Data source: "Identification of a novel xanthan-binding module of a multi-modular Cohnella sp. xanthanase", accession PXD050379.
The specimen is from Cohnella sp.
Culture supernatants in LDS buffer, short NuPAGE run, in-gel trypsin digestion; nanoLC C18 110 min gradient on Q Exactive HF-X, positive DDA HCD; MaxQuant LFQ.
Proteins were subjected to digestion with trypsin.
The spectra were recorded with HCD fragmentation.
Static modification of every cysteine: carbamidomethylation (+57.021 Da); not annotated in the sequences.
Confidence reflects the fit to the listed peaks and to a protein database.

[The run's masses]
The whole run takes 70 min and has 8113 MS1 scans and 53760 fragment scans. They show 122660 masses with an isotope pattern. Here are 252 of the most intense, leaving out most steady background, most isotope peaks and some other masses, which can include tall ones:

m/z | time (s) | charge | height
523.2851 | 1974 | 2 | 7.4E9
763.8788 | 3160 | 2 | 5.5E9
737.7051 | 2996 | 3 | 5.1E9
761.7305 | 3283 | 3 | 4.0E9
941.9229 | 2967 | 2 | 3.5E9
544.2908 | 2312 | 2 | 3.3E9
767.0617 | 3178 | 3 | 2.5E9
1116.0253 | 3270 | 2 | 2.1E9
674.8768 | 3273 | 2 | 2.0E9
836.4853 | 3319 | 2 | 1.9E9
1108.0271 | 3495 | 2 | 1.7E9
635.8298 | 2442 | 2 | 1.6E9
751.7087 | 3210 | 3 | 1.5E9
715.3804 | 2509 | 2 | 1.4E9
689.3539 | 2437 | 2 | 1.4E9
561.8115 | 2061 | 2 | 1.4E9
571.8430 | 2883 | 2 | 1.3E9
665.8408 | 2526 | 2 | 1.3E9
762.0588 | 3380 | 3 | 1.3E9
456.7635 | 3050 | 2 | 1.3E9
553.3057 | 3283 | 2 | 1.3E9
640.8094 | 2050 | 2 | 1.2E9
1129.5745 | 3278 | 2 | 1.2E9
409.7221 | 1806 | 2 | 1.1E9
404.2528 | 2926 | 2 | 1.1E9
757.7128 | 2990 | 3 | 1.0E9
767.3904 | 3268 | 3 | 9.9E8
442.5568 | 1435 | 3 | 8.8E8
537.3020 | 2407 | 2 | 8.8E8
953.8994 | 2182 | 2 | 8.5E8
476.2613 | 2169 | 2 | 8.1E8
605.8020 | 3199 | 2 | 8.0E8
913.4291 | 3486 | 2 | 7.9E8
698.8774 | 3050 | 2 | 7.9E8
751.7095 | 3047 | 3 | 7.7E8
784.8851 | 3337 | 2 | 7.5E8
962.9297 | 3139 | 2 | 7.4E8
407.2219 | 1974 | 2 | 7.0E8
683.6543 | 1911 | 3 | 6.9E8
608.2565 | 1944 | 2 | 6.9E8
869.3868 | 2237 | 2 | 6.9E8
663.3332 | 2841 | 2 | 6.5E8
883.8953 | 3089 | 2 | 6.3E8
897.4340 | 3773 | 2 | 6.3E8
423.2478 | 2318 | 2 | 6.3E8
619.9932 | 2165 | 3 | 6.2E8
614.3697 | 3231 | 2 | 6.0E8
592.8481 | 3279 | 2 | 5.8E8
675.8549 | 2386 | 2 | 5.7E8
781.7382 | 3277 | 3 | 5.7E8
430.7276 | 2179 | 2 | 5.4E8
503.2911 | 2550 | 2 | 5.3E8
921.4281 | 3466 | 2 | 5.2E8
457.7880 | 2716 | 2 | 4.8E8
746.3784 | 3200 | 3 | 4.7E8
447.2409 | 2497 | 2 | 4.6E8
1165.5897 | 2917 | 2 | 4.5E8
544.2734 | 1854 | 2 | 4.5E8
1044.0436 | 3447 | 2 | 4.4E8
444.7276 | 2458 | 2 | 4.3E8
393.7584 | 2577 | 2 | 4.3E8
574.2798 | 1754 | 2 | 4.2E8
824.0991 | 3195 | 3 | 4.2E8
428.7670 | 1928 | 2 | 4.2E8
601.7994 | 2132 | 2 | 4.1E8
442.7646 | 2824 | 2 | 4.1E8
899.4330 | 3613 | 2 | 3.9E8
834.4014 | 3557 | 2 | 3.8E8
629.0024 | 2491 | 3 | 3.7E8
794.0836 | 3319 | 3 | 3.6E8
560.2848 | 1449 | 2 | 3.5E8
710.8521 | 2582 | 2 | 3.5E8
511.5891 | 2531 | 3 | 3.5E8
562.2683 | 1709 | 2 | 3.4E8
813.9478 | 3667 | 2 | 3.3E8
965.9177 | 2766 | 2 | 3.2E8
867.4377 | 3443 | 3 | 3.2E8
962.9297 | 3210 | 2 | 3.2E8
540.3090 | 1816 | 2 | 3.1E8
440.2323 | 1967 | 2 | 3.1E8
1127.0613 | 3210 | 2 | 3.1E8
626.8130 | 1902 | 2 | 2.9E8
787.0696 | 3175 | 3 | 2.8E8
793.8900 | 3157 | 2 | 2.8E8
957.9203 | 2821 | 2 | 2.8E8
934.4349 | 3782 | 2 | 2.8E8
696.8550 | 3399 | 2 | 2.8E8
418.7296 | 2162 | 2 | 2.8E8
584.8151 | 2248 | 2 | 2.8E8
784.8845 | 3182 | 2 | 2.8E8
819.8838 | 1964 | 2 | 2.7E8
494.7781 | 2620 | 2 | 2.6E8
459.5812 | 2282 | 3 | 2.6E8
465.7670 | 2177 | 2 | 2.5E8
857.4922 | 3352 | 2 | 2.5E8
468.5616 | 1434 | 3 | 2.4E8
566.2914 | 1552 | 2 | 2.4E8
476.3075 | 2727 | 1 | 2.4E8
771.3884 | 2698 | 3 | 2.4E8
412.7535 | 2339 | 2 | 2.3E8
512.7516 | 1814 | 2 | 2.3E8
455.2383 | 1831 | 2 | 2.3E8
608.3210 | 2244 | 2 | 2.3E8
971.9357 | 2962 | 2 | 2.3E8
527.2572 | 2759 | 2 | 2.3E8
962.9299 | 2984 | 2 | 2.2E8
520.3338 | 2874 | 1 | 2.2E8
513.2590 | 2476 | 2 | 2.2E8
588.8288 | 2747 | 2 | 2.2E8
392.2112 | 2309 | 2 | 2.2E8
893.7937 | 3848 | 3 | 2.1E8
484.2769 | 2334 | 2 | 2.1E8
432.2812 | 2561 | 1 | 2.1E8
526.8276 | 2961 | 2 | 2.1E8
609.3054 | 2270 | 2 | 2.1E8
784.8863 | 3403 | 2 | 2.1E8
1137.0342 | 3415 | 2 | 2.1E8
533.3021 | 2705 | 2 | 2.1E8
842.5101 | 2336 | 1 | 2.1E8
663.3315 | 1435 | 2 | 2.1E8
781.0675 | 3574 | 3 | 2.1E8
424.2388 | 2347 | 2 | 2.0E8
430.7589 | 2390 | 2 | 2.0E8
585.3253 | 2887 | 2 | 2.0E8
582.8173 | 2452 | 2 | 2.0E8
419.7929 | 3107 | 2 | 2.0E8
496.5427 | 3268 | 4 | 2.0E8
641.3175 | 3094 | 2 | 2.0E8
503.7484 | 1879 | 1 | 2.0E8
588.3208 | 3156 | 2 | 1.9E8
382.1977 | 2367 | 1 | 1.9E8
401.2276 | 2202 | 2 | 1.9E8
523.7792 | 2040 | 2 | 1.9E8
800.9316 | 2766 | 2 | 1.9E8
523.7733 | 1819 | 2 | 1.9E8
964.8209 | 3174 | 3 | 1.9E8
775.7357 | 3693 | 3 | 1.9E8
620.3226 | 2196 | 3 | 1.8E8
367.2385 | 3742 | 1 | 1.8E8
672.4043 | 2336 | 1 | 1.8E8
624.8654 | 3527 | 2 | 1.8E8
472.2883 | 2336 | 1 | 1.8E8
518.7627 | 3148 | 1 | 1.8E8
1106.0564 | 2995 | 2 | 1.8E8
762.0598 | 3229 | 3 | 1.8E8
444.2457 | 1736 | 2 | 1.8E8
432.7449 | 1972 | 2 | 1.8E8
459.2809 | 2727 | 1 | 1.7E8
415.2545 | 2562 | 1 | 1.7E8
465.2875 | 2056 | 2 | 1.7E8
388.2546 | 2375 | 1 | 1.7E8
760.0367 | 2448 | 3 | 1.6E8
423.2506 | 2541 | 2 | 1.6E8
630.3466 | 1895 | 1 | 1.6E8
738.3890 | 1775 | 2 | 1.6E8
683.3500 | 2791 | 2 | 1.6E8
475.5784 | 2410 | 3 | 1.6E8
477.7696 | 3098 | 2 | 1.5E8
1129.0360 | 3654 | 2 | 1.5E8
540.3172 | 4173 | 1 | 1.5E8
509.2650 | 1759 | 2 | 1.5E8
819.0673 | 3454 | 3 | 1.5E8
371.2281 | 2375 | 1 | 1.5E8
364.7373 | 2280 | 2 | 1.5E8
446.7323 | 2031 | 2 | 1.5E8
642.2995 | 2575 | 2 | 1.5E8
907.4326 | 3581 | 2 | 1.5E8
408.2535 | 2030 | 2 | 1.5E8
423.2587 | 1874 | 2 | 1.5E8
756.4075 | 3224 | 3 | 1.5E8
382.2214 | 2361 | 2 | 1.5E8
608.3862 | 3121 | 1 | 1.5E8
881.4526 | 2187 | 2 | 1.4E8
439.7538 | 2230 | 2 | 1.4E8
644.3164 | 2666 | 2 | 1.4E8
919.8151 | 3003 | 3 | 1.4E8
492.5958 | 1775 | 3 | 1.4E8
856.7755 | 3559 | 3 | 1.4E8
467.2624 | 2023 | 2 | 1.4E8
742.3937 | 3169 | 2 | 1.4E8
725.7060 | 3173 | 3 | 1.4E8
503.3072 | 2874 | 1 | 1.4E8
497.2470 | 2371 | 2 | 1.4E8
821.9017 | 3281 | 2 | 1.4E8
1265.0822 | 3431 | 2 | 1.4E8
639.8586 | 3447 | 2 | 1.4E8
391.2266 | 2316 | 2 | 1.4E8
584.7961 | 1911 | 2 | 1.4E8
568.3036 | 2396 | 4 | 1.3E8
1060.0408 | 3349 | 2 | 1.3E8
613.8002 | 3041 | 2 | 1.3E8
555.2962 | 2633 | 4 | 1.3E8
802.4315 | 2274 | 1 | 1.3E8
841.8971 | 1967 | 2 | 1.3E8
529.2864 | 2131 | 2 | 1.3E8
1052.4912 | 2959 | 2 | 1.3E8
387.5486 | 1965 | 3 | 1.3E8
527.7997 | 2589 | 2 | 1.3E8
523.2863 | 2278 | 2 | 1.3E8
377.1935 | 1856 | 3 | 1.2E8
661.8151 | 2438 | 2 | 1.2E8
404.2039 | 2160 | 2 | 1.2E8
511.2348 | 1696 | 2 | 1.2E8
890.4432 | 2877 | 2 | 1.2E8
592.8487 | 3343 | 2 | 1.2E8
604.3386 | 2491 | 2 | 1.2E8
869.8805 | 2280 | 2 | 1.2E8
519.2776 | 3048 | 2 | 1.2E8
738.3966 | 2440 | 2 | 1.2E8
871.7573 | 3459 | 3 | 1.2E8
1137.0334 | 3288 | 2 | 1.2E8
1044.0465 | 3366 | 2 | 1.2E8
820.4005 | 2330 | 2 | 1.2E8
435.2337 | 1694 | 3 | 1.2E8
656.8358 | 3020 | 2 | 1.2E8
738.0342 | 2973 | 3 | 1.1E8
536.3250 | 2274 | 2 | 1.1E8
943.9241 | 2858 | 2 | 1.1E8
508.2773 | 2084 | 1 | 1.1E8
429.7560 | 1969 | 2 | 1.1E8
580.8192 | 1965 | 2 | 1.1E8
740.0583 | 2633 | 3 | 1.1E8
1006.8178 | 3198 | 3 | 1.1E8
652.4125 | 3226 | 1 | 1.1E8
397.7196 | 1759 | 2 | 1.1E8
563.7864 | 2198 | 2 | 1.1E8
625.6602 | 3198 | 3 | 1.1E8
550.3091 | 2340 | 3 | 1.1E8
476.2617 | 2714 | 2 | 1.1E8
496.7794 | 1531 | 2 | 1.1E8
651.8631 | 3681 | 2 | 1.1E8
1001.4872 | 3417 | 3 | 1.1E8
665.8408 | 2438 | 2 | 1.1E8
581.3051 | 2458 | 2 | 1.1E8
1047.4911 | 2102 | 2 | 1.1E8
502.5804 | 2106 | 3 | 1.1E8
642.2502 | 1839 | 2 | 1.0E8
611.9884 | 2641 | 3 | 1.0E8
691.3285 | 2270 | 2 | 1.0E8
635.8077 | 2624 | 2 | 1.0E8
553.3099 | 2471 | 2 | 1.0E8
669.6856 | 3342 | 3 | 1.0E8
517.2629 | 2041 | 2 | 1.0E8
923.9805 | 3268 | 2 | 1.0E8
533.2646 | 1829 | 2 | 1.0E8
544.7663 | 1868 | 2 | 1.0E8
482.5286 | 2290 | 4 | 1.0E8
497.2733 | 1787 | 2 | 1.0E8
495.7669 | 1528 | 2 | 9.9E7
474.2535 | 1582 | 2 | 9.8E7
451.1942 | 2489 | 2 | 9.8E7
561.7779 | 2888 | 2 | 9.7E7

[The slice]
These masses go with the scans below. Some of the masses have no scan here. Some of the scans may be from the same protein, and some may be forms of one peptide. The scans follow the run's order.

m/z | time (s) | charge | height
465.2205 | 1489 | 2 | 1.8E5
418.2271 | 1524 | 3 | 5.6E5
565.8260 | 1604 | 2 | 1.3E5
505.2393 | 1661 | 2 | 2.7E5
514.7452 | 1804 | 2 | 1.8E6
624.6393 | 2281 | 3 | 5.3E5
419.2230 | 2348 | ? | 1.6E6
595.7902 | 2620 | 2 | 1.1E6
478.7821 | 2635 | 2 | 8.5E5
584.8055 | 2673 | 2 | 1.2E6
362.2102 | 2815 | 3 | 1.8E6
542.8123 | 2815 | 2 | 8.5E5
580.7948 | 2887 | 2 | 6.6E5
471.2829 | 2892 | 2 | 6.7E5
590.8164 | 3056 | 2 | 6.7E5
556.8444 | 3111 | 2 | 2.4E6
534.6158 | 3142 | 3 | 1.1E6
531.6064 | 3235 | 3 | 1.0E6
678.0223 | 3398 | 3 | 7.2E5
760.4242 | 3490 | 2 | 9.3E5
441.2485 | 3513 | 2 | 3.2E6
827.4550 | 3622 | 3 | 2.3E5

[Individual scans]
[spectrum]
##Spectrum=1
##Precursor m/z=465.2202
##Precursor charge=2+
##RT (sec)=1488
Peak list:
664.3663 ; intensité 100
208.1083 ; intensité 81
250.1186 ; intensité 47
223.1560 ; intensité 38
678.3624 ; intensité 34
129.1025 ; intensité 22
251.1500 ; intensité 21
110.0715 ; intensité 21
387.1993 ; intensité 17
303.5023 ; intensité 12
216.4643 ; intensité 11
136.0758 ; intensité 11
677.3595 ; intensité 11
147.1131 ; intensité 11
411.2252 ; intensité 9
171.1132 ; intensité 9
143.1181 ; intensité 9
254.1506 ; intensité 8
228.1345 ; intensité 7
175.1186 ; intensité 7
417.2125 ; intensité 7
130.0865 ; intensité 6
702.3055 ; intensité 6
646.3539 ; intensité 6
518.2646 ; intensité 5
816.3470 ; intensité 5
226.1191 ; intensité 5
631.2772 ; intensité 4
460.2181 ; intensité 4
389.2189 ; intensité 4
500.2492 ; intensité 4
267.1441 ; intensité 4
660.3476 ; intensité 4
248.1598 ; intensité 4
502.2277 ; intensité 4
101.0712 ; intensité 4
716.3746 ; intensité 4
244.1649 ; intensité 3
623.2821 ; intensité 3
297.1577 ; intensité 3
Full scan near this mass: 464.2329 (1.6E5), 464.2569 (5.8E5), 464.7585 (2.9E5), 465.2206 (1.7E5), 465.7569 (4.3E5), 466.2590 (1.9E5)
Candidates:
1. INAEDPDR, 0.90
Fragment matches: y1 at 175.1186; y3 at 387.1993; y4 at 502.2277; y5 at 631.2772; y6 at 702.3055; y7 at 816.3470; b2 at 228.1345

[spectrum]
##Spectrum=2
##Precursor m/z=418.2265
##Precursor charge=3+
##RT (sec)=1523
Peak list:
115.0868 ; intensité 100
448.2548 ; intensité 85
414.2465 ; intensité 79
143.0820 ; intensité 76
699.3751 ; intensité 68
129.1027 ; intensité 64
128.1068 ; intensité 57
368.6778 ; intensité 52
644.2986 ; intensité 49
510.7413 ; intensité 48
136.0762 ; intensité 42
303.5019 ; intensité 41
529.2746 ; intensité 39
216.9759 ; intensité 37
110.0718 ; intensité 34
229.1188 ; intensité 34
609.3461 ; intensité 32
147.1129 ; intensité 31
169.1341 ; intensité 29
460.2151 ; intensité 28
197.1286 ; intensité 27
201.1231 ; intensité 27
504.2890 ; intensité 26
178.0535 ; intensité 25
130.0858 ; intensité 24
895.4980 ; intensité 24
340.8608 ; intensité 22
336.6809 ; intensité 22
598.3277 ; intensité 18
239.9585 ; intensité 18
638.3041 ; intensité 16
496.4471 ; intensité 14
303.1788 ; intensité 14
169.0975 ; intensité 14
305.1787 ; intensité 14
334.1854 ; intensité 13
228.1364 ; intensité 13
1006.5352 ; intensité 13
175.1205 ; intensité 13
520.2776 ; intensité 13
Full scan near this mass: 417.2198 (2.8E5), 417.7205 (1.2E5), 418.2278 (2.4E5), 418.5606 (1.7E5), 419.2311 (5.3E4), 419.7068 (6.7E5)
Candidates: unknown

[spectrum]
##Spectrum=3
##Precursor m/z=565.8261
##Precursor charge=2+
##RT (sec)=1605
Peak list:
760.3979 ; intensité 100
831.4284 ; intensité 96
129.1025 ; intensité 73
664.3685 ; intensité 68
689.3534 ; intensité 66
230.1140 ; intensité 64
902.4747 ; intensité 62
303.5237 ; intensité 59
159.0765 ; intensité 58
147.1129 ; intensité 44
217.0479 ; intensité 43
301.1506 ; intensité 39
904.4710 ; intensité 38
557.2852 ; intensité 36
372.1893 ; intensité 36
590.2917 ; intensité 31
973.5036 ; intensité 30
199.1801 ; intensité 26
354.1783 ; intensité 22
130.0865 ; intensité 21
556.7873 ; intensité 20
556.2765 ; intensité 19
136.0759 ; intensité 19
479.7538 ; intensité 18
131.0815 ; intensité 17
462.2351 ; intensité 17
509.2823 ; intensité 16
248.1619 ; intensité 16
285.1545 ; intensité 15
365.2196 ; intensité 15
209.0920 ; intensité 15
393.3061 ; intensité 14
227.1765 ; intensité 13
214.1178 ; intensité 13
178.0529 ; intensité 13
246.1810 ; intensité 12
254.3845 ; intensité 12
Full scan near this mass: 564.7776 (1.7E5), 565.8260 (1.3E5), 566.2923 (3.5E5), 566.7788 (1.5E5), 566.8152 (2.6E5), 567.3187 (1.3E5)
Candidates: none found

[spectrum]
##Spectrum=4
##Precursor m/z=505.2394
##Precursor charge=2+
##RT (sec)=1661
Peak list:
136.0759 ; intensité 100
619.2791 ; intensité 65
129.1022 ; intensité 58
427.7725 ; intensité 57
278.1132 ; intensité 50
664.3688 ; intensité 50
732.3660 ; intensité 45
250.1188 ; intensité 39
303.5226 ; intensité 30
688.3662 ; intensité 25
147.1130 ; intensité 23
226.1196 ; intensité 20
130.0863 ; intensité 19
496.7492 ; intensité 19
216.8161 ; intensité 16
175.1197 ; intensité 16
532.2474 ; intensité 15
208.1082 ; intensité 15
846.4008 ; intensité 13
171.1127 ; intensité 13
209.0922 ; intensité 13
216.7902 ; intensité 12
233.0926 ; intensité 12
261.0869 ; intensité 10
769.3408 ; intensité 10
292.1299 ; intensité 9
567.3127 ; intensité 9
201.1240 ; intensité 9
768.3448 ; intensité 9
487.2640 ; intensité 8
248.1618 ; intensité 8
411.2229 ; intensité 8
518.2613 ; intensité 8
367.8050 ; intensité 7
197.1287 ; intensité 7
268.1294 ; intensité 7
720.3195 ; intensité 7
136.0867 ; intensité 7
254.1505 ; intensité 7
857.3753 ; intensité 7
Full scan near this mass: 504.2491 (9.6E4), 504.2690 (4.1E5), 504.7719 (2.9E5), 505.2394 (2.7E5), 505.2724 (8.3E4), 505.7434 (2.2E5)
Candidates:
1. YNISQNDR, 0.99
Fragment matches: y1 at 175.1197; y4 at 532.2474; y5 at 619.2791; y6 at 732.3660; y7 at 846.4008; b2 at 278.1132; b6 at 720.3195; b2-NH3 at 261.0869; a2 at 250.1188; int IS at 201.1240; immonium Y at 136.0759

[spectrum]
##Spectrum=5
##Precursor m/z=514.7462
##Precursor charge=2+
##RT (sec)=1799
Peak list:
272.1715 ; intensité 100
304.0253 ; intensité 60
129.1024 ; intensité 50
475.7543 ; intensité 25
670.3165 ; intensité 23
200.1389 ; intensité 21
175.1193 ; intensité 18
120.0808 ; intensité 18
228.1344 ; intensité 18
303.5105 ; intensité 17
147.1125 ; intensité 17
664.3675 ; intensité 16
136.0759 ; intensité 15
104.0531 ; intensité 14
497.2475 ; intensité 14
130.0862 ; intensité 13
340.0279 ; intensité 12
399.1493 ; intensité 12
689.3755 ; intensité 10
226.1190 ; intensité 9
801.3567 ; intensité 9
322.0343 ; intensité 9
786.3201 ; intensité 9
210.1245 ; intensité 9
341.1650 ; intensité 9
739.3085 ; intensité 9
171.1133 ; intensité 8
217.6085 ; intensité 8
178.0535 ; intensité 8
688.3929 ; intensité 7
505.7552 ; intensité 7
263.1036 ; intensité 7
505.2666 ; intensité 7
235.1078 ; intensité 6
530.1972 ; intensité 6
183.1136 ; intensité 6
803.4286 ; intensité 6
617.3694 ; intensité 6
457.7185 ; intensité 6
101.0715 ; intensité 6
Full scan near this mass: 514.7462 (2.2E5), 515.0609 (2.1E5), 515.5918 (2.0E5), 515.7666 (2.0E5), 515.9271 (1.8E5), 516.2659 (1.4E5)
Candidates:
1. QVMPGEDPR, 0.95
Fragment matches: y1 at 175.1193; y2 at 272.1715; y6 at 670.3165; y7 at 801.3567; b2 at 228.1344; b2-H2O at 210.1245; b3-H2O at 341.1650; b7-H2O at 739.3085; a1 at 101.0715; a2 at 200.1389; int PGED at 399.1493; immonium M at 104.0531

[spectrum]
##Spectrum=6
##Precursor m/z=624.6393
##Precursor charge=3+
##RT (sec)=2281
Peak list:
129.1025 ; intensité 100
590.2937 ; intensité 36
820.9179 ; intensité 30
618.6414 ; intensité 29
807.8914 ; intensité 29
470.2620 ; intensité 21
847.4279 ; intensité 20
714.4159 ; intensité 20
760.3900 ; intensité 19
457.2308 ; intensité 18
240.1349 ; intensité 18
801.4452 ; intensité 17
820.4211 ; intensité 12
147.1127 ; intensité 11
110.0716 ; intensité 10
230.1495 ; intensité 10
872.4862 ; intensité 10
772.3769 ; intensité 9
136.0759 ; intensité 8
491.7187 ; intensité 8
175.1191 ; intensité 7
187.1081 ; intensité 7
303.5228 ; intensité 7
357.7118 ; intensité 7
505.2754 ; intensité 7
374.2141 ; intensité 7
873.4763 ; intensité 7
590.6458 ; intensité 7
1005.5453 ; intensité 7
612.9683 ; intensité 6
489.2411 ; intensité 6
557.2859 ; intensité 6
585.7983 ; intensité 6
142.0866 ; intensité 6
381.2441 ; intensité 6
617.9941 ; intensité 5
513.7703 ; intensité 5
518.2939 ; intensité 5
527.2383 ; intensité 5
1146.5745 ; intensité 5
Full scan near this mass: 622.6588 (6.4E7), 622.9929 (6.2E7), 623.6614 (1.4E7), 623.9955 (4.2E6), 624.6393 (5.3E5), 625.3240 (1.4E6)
Candidates:
1. EKAEEFEHASPETVIR, 0.90
Fragment matches: y1 at 175.1191; y6 at 714.4159; y6++ at 357.7118; y7 at 801.4452; y8 at 872.4862; y9++ at 505.2754; y13++ at 772.3769; y14++ at 807.8914; b2-H2O at 240.1349; b8-H2O++ at 491.7187; b9-H2O++ at 527.2383; a2 at 230.1495; p-H2O+++ at 618.6414; immonium H at 110.0716

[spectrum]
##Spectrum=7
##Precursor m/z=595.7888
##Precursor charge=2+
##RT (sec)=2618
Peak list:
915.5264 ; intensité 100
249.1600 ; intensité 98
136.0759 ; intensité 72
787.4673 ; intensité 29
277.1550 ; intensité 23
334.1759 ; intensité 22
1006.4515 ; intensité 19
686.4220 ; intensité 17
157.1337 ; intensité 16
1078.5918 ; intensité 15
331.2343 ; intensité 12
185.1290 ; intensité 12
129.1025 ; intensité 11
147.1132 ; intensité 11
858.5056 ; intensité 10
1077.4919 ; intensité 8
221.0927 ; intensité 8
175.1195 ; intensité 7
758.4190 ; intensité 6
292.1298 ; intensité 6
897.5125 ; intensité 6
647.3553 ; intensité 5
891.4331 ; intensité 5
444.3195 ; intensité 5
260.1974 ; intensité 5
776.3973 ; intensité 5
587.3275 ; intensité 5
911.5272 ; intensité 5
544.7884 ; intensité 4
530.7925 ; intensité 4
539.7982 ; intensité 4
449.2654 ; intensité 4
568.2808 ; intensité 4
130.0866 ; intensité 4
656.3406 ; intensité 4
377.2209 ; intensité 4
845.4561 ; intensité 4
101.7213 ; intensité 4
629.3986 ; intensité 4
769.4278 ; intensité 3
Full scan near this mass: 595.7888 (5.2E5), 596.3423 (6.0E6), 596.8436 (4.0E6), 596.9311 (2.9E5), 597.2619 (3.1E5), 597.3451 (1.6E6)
Candidates:
1. LADDEEMLVR, 0.90
Fragment matches: y1 at 175.1195; y5 at 647.3553; y6 at 776.3973; y7 at 891.4331; y8 at 1006.4515; y9 at 1077.4919; b2 at 185.1290; a2 at 157.1337

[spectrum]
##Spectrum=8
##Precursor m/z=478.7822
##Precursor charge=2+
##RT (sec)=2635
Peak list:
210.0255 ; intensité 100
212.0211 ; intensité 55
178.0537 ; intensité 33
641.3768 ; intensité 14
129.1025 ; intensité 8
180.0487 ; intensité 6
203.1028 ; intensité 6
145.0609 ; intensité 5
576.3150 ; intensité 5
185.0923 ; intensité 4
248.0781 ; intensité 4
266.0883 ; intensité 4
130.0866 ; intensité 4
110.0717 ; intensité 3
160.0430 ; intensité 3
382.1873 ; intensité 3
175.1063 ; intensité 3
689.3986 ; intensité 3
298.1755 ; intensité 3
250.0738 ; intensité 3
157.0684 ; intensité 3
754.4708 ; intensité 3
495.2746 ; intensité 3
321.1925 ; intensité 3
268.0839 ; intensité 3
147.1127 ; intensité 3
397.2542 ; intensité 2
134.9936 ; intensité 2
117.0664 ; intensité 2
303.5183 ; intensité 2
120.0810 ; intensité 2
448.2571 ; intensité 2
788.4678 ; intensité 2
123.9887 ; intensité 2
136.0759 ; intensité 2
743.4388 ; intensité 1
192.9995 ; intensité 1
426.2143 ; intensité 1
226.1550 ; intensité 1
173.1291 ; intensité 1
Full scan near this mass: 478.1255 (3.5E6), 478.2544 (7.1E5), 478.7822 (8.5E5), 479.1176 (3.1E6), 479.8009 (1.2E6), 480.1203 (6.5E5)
Candidates:
1. TTIPFHLK, 0.98
Fragment matches: y1 at 147.1127; y3 at 397.2542; y5 at 641.3768; y5++ at 321.1925; b2 at 203.1028; y1-H2O at 129.1025; y1-NH3 at 130.0866; b2-H2O at 185.0923; b3-H2O at 298.1755; a2 at 175.1063; immonium H at 110.0717; immonium F at 120.0810
Likely interfering peptide: SGADADKVLGAGPFK/3 at m/z 478.25, with b2 at 145.0609; y4 at 448.2571; y6 at 576.3150; y7 at 689.3986; y8 at 788.4678

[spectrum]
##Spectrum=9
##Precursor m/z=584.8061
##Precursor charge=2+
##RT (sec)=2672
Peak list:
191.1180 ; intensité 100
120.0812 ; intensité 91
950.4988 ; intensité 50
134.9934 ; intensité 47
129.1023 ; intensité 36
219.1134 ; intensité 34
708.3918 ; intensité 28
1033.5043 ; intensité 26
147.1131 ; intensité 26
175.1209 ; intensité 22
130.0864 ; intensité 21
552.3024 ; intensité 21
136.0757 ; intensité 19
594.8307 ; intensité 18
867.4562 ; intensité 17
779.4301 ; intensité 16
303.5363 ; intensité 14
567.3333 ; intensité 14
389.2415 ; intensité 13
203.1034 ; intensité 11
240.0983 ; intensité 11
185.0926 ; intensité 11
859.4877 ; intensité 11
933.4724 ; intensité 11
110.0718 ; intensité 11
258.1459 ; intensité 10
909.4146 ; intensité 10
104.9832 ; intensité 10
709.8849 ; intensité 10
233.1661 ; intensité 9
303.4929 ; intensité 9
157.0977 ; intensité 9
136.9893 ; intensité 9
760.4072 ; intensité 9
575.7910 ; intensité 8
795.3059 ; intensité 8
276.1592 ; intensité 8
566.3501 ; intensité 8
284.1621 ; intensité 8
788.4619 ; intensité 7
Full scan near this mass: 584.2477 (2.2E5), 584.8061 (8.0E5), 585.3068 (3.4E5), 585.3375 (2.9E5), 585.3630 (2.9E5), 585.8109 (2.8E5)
Candidates:
1. AFGNAGVYLEK, 0.99
Fragment matches: y1 at 147.1131; y2 at 276.1592; y3 at 389.2415; y4 at 552.3024; y6 at 708.3918; y7 at 779.4301; y9 at 950.4988; b2 at 219.1134; y1-H2O at 129.1023; y1-NH3 at 130.0864; y2-H2O at 258.1459; y9-NH3 at 933.4724; a2 at 191.1180; p-H2O++ at 575.7910; int GV at 157.0977; immonium F at 120.0812; immonium Y at 136.0757

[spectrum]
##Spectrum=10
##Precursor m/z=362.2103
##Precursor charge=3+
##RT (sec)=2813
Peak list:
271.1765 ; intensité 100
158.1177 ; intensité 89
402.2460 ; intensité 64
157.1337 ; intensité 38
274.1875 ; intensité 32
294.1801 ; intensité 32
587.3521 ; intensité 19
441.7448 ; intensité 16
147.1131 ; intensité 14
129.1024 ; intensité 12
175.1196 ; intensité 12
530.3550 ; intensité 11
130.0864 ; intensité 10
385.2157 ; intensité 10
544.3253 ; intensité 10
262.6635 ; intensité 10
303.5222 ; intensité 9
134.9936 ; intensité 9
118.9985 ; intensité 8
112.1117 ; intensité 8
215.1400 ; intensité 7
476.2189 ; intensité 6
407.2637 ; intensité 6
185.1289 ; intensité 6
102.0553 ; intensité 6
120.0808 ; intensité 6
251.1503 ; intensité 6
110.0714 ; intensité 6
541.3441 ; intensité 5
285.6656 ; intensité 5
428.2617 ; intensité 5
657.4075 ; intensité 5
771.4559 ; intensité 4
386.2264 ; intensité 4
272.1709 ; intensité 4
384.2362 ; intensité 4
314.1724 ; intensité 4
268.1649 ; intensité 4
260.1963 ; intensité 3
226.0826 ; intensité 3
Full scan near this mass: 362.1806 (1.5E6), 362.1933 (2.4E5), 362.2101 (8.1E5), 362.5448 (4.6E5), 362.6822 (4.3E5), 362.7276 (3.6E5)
Candidates:
1. ALENIHLFK, 0.99
Fragment matches: y1 at 147.1131; y2 at 294.1801; y3 at 407.2637; y4 at 544.3253; y5 at 657.4075; y6 at 771.4559; y6++ at 386.2264; b2 at 185.1289; b3 at 314.1724; y1-H2O at 129.1024; y1-NH3 at 130.0864; y7-H2O++ at 441.7448; a2 at 157.1337; immonium E at 102.0553; immonium H at 110.0714; immonium F at 120.0808

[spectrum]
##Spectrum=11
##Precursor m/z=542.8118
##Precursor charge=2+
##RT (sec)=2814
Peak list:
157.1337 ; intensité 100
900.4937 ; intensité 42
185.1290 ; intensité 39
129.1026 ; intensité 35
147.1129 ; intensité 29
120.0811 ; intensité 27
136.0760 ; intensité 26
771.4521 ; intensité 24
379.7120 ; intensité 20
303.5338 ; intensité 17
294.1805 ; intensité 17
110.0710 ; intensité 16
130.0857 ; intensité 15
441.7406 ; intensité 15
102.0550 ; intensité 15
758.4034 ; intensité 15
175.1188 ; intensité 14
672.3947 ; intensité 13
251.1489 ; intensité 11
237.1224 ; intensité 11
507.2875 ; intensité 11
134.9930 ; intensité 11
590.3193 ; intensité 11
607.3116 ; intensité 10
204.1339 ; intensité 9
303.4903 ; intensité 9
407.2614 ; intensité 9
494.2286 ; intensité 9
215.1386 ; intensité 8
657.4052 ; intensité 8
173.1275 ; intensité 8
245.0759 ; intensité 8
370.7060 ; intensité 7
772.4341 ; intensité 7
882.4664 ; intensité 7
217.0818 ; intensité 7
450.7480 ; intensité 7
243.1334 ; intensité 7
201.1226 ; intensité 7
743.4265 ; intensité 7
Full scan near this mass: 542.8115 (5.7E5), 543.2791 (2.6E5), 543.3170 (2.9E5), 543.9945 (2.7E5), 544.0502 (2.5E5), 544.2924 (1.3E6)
The same neutral mass as scan 10, in a different charge state and at about the same time. Shared peaks include that scan's b2, y1, y2, y3, y5 and y6.
Candidates:
1. ALENIHLFK, 0.99
Fragment matches: y1 at 147.1129; y2 at 294.1805; y3 at 407.2614; y5 at 657.4052; y6 at 771.4521; y7 at 900.4937; y7++ at 450.7480; y8++ at 507.2875; b2 at 185.1290; y1-H2O at 129.1026; y1-NH3 at 130.0857; y7-H2O at 882.4664; y7-H2O++ at 441.7406; a2 at 157.1337; int LE-CO at 215.1386; int LE at 243.1334; int IH at 251.1489; immonium E at 102.0550; immonium H at 110.0710; immonium F at 120.0811

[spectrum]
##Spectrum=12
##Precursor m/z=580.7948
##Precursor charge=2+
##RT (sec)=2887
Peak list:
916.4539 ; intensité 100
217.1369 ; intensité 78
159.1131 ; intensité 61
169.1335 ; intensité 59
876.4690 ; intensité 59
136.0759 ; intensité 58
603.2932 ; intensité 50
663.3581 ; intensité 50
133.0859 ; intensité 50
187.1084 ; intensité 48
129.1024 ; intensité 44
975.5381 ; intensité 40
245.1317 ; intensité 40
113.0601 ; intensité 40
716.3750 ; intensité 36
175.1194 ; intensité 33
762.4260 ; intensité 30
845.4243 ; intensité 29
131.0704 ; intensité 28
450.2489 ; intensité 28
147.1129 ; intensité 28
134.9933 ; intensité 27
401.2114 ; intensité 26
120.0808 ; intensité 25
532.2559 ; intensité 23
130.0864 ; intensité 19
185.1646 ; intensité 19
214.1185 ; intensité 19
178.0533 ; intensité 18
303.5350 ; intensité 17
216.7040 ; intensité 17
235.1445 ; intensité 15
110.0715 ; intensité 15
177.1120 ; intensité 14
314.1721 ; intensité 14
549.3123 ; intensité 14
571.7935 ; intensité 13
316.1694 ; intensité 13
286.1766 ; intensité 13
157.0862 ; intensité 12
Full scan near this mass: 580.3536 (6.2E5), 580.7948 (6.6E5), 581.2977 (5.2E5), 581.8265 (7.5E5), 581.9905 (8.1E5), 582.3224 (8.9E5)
Candidates:
1. LMAELAMPER, 0.99
Fragment matches: y1 at 175.1194; y3 at 401.2114; y4 at 532.2559; y5 at 603.2932; y6 at 716.3750; y7 at 845.4243; y8 at 916.4539; b2 at 245.1317; b3 at 316.1694; a2 at 217.1369; p-H2O++ at 571.7935; int AEL at 314.1721

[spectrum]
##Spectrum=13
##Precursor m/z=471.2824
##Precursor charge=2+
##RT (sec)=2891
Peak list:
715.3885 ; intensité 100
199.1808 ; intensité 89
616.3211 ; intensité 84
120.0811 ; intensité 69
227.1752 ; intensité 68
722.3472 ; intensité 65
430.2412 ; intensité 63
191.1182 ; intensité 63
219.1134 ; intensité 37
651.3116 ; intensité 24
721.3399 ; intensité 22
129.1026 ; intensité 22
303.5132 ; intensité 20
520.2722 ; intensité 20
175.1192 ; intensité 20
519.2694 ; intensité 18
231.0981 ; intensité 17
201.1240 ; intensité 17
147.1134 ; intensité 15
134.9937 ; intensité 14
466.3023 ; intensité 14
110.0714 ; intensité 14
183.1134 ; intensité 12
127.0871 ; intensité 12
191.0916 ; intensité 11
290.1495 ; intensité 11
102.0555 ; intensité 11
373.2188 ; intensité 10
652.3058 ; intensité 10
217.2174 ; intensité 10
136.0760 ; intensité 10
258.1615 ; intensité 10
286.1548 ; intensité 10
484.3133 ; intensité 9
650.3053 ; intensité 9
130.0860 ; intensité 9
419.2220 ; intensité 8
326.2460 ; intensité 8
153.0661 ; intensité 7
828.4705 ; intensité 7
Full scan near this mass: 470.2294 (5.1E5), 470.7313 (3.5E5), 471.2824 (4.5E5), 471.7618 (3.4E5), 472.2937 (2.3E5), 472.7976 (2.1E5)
Candidates:
1. LIVWGPTR, 0.99
Fragment matches: y1 at 175.1192; y3 at 373.2188; y4 at 430.2412; y5 at 616.3211; y6 at 715.3885; y7 at 828.4705; b2 at 227.1752; b3 at 326.2460; a2 at 199.1808; int VW-CO at 258.1615; int VW at 286.1548

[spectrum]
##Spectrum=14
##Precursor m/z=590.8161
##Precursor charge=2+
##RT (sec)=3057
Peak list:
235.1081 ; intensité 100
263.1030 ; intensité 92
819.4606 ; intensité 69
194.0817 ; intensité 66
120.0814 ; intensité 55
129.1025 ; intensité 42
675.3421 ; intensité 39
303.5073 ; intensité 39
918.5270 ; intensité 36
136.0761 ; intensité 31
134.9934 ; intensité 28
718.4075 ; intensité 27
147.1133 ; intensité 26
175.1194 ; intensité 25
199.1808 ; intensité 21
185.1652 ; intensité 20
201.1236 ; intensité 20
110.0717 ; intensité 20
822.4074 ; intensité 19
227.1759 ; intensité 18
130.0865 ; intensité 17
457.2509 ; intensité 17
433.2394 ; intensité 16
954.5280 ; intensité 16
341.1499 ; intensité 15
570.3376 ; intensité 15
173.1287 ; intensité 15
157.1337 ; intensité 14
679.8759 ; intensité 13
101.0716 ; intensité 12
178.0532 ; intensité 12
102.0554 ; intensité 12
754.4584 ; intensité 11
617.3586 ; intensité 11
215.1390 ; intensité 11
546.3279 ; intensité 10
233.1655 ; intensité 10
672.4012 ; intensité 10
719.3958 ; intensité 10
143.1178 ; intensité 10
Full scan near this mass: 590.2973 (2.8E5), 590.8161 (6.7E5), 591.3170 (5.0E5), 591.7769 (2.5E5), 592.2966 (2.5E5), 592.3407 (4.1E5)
Candidates:
1. DFVTTALQASK, 0.99
Fragment matches: y1 at 147.1133; y4 at 433.2394; y5 at 546.3279; y6 at 617.3586; y7 at 718.4075; y8 at 819.4606; y9 at 918.5270; b2 at 263.1030; y1-H2O at 129.1025; y1-NH3 at 130.0865; a2 at 235.1081; int VT-CO at 173.1287; int VT at 201.1236; immonium Q at 101.0716; immonium F at 120.0814

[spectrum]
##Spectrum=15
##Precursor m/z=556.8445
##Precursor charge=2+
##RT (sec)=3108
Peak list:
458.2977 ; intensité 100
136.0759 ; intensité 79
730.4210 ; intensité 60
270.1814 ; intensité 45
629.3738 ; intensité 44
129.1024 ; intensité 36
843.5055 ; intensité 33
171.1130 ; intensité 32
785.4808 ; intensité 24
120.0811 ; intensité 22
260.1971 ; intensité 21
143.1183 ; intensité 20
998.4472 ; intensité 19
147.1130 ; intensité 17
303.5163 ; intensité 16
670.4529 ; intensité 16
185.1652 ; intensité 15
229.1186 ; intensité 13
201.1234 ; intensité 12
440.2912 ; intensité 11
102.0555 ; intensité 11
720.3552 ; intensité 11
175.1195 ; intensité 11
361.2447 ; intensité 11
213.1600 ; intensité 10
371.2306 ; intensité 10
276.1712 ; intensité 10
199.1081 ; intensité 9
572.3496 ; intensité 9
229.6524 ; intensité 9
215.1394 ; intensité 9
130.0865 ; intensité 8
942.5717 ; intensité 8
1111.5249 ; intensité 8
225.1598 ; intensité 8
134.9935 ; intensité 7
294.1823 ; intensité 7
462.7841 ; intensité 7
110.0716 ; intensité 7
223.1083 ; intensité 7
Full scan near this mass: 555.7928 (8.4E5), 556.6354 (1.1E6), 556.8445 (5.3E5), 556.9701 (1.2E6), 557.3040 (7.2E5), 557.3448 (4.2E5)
Candidates:
1. GIVLTGGGGLLR, 0.99
Fragment matches: y1 at 175.1195; y6 at 572.3496; y7 at 629.3738; y8 at 730.4210; y9 at 843.5055; y10 at 942.5717; b2 at 171.1130; b3 at 270.1814; y10-H2O++ at 462.7841; a2 at 143.1183; int VLTG at 371.2306

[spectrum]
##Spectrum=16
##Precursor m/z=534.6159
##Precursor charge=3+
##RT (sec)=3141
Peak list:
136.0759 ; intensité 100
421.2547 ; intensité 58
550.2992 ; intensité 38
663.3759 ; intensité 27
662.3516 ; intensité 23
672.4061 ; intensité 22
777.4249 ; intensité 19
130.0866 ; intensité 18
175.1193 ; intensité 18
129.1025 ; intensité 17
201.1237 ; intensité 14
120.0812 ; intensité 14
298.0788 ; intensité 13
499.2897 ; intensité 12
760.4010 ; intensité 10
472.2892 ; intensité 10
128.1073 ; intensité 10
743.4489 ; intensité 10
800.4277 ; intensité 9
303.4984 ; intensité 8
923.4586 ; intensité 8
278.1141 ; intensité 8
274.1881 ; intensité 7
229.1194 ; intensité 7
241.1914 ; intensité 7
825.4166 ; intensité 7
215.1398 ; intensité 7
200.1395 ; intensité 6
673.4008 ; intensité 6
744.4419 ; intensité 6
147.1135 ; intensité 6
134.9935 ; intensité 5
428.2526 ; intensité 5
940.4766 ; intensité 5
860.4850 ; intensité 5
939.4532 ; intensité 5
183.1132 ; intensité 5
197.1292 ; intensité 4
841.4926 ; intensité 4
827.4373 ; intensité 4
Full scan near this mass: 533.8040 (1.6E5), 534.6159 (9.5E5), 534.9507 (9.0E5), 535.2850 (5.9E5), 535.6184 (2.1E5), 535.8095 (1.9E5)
Candidates:
1. DKLAAYYNLEFVR, 0.98
Fragment matches: y1 at 175.1193; y2 at 274.1881; y3 at 421.2547; y4 at 550.2992; y5 at 663.3759; y6 at 777.4249; y7 at 940.4766; b4 at 428.2526; b5 at 499.2897; b6 at 662.3516; b7 at 825.4166; b8 at 939.4532; y6-NH3 at 760.4010; y7-NH3 at 923.4586; int YN at 278.1141; immonium F at 120.0812; immonium Y at 136.0759

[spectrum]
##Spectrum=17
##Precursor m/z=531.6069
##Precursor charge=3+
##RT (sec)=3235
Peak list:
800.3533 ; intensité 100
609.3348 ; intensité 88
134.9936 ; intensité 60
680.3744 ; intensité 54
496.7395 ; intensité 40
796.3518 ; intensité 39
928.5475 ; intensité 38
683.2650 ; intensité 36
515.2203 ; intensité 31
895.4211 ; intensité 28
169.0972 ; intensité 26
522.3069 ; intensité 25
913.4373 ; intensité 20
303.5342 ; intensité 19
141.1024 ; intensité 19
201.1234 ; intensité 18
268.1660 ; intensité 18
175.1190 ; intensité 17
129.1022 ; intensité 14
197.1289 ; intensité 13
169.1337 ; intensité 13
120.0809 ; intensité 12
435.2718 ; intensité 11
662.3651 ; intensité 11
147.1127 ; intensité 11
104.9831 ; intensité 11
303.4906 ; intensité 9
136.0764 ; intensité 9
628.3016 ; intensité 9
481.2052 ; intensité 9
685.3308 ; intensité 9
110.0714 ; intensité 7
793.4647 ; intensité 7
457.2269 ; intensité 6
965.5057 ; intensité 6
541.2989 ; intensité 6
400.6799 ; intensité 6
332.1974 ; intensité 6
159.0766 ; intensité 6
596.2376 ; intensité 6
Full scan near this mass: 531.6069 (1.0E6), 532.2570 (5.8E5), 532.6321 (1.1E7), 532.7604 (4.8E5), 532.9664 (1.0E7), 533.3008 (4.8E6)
Candidates:
1. NRDEIGDLASSFIR, 0.99
Fragment matches: y1 at 175.1190; y3 at 435.2718; y4 at 522.3069; y5 at 609.3348; y6 at 680.3744; y7 at 793.4647; y9 at 965.5057; b4 at 515.2203; b5 at 628.3016; b6 at 685.3308; b7 at 800.3533; b7++ at 400.6799; b8 at 913.4373; b8++ at 457.2269; y6-H2O at 662.3651; b8-H2O at 895.4211; int AS at 159.0766; immonium F at 120.0809

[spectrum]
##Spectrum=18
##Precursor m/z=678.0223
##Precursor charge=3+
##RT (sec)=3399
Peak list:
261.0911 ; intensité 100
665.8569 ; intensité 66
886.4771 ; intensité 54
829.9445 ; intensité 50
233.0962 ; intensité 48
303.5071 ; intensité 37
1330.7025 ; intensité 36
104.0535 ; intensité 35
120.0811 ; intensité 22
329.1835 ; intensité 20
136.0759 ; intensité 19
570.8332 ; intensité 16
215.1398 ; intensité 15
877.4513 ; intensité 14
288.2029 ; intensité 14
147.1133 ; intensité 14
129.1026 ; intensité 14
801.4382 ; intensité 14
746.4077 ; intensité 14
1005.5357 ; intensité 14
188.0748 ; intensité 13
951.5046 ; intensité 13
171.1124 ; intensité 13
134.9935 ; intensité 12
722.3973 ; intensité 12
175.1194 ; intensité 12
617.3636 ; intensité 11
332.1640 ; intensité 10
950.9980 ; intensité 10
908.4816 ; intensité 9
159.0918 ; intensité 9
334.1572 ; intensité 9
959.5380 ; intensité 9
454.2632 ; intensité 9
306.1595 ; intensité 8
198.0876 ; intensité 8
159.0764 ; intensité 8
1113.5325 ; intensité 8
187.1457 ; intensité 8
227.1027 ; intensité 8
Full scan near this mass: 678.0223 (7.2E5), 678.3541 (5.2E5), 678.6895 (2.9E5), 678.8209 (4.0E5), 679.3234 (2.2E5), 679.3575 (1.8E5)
Candidates:
1. MEIGSAMPLDKIESIEIR, 0.99
Fragment matches: y1 at 175.1194; y2 at 288.2029; y5 at 617.3636; y6 at 746.4077; y12++ at 722.3973; y14++ at 801.4382; y15++ at 829.9445; y16++ at 886.4771; y17++ at 950.9980; b2 at 261.0911; a2 at 233.0962; int SA at 159.0764; int IG at 171.1124; int IGSA at 329.1835; immonium M at 104.0535; y17++ iso1 at 951.5046

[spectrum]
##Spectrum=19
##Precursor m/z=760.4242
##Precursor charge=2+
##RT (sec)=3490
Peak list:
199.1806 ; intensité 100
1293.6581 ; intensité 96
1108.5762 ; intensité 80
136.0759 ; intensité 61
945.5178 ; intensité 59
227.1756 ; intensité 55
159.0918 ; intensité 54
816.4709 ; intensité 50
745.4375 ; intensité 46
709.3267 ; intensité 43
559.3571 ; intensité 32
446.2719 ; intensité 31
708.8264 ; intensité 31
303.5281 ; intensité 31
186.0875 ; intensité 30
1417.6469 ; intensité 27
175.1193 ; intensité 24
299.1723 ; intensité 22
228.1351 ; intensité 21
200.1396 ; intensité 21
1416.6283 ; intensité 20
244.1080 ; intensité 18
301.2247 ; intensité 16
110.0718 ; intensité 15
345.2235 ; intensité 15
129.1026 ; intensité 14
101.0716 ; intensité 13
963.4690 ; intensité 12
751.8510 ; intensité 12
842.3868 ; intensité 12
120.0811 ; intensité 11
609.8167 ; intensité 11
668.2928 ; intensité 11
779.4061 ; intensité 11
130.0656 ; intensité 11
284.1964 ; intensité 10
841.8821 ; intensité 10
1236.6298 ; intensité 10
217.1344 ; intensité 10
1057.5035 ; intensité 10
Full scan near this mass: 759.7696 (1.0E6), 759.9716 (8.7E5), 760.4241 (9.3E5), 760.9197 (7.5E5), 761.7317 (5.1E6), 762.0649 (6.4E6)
Candidates:
1. ILGQYEAWITGIR, 0.90
Fragment matches: y1 at 175.1193; y3 at 345.2235; y4 at 446.2719; y5 at 559.3571; y6 at 745.4375; y7 at 816.4709; y8 at 945.5178; y9 at 1108.5762; y10 at 1236.6298; y11 at 1293.6581; b2 at 227.1756; b3 at 284.1964; y10-H2O++ at 609.8167; a2 at 199.1806; int GQ at 186.0875; int LGQ at 299.1723; immonium Q at 101.0716; immonium Y at 136.0759; immonium W at 159.0918

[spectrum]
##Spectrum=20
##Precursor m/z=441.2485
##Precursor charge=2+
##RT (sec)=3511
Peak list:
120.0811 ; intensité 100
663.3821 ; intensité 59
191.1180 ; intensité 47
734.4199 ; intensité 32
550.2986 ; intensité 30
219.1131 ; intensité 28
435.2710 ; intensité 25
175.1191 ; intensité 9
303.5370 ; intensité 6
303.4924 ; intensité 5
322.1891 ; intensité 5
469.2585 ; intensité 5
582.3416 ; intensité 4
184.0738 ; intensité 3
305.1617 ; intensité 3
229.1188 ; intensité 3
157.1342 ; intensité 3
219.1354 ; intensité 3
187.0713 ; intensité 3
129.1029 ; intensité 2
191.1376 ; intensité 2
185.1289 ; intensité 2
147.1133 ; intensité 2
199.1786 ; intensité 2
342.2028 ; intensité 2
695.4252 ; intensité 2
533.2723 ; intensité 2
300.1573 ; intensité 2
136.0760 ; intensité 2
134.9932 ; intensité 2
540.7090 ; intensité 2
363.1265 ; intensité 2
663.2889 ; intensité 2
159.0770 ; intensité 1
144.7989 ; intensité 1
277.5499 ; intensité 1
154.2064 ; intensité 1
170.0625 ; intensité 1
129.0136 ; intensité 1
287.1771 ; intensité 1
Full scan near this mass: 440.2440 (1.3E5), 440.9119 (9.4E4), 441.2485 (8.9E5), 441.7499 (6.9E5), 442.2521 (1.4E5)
Candidates:
1. DALLFFR, 0.70
2. another sequence or form, 0.30
Fragment matches: y1 at 175.1191; y2 at 322.1891; y3 at 469.2585; y4 at 582.3416; y5 at 695.4252; b2 at 187.0713; b3 at 300.1573; y2-NH3 at 305.1617; a2 at 159.0770; immonium F at 120.0811

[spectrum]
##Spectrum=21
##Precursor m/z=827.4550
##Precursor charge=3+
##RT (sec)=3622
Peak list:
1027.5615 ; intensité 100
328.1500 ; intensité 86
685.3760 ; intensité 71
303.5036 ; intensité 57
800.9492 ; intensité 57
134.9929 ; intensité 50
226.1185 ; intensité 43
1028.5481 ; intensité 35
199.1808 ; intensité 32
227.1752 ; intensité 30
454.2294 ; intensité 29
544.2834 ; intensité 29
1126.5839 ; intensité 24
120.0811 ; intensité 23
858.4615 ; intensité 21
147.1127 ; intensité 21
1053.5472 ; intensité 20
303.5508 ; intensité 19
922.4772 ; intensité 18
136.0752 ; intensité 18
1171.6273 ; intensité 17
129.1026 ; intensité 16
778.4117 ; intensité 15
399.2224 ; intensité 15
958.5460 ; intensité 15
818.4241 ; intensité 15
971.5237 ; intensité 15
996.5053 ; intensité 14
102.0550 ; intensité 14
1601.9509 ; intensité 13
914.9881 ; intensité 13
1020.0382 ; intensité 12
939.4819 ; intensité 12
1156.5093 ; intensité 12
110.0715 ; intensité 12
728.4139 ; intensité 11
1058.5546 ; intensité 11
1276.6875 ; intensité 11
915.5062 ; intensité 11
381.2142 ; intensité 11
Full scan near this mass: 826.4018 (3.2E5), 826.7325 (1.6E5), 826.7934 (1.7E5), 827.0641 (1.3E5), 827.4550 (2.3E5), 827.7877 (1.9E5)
Candidates: no reliable match

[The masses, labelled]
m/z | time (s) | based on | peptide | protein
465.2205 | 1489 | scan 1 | INAEDPDR | accC
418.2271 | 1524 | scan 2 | no label | -
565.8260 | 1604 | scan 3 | no label | -
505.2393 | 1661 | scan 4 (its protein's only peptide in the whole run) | YNISQNDR | F5/8 type C domain-containing protein (A0A3D9IK55) (rests on one peptide)
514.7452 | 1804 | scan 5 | QVMPGEDPR | cysH
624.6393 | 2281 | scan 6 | EKAEEFEHASPETVIR | cysH
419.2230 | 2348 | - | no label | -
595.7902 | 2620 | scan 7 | LADDEEMLVR | accC
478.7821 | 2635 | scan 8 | TTIPFHLK | accC
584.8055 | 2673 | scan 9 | AFGNAGVYLEK | a variant or close relative of accC
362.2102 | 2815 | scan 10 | ALENIHLFK | mreB
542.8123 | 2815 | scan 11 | ALENIHLFK | mreB
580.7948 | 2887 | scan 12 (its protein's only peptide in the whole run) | LMAELAMPER | hisJ (rests on one peptide)
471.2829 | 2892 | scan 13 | LIVWGPTR | accC
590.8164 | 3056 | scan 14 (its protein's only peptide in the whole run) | DFVTTALQASK | ATPase (A0ABT6TBP3) (rests on one peptide)
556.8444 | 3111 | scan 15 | GIVLTGGGGLLR | mreB
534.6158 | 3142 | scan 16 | DKLAAYYNLEFVR | cysH
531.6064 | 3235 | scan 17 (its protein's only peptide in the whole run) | NRDEIGDLASSFIR | Methyl-accepting chemotaxis protein (A0ABT6TK28) (rests on one peptide)
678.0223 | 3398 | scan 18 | MEIGSAMPLDKIESIEIR | a variant or close relative of mreB
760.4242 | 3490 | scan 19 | ILGQYEAWITGIR | cysH
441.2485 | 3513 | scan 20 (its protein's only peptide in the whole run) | DALLFFR (uncertain) | mutS, if the peptide is right (rests on one peptide)
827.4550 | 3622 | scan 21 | no label | -

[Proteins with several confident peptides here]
- Scans 1, 7, 8, 9 and 13: 5 peptides of Biotin carboxylase (accC, A0ABT6TEU1, Cohnella hashimotonis) or of its close relatives.
- Scans 5, 6, 16 and 19: 4 peptides of Adenosine 5'-phosphosulfate reductase (cysH, A0ABT6T9C4, Cohnella hashimotonis). These scans cover residues 12-27, 79-91, 129-141 and 206-214 of its 230 residues.
- Scans 10, 11, 15 and 18: 3 peptides of Cell shape-determining protein MreB (mreB, A0ABT6TDT0, Cohnella hashimotonis) or of its close relatives.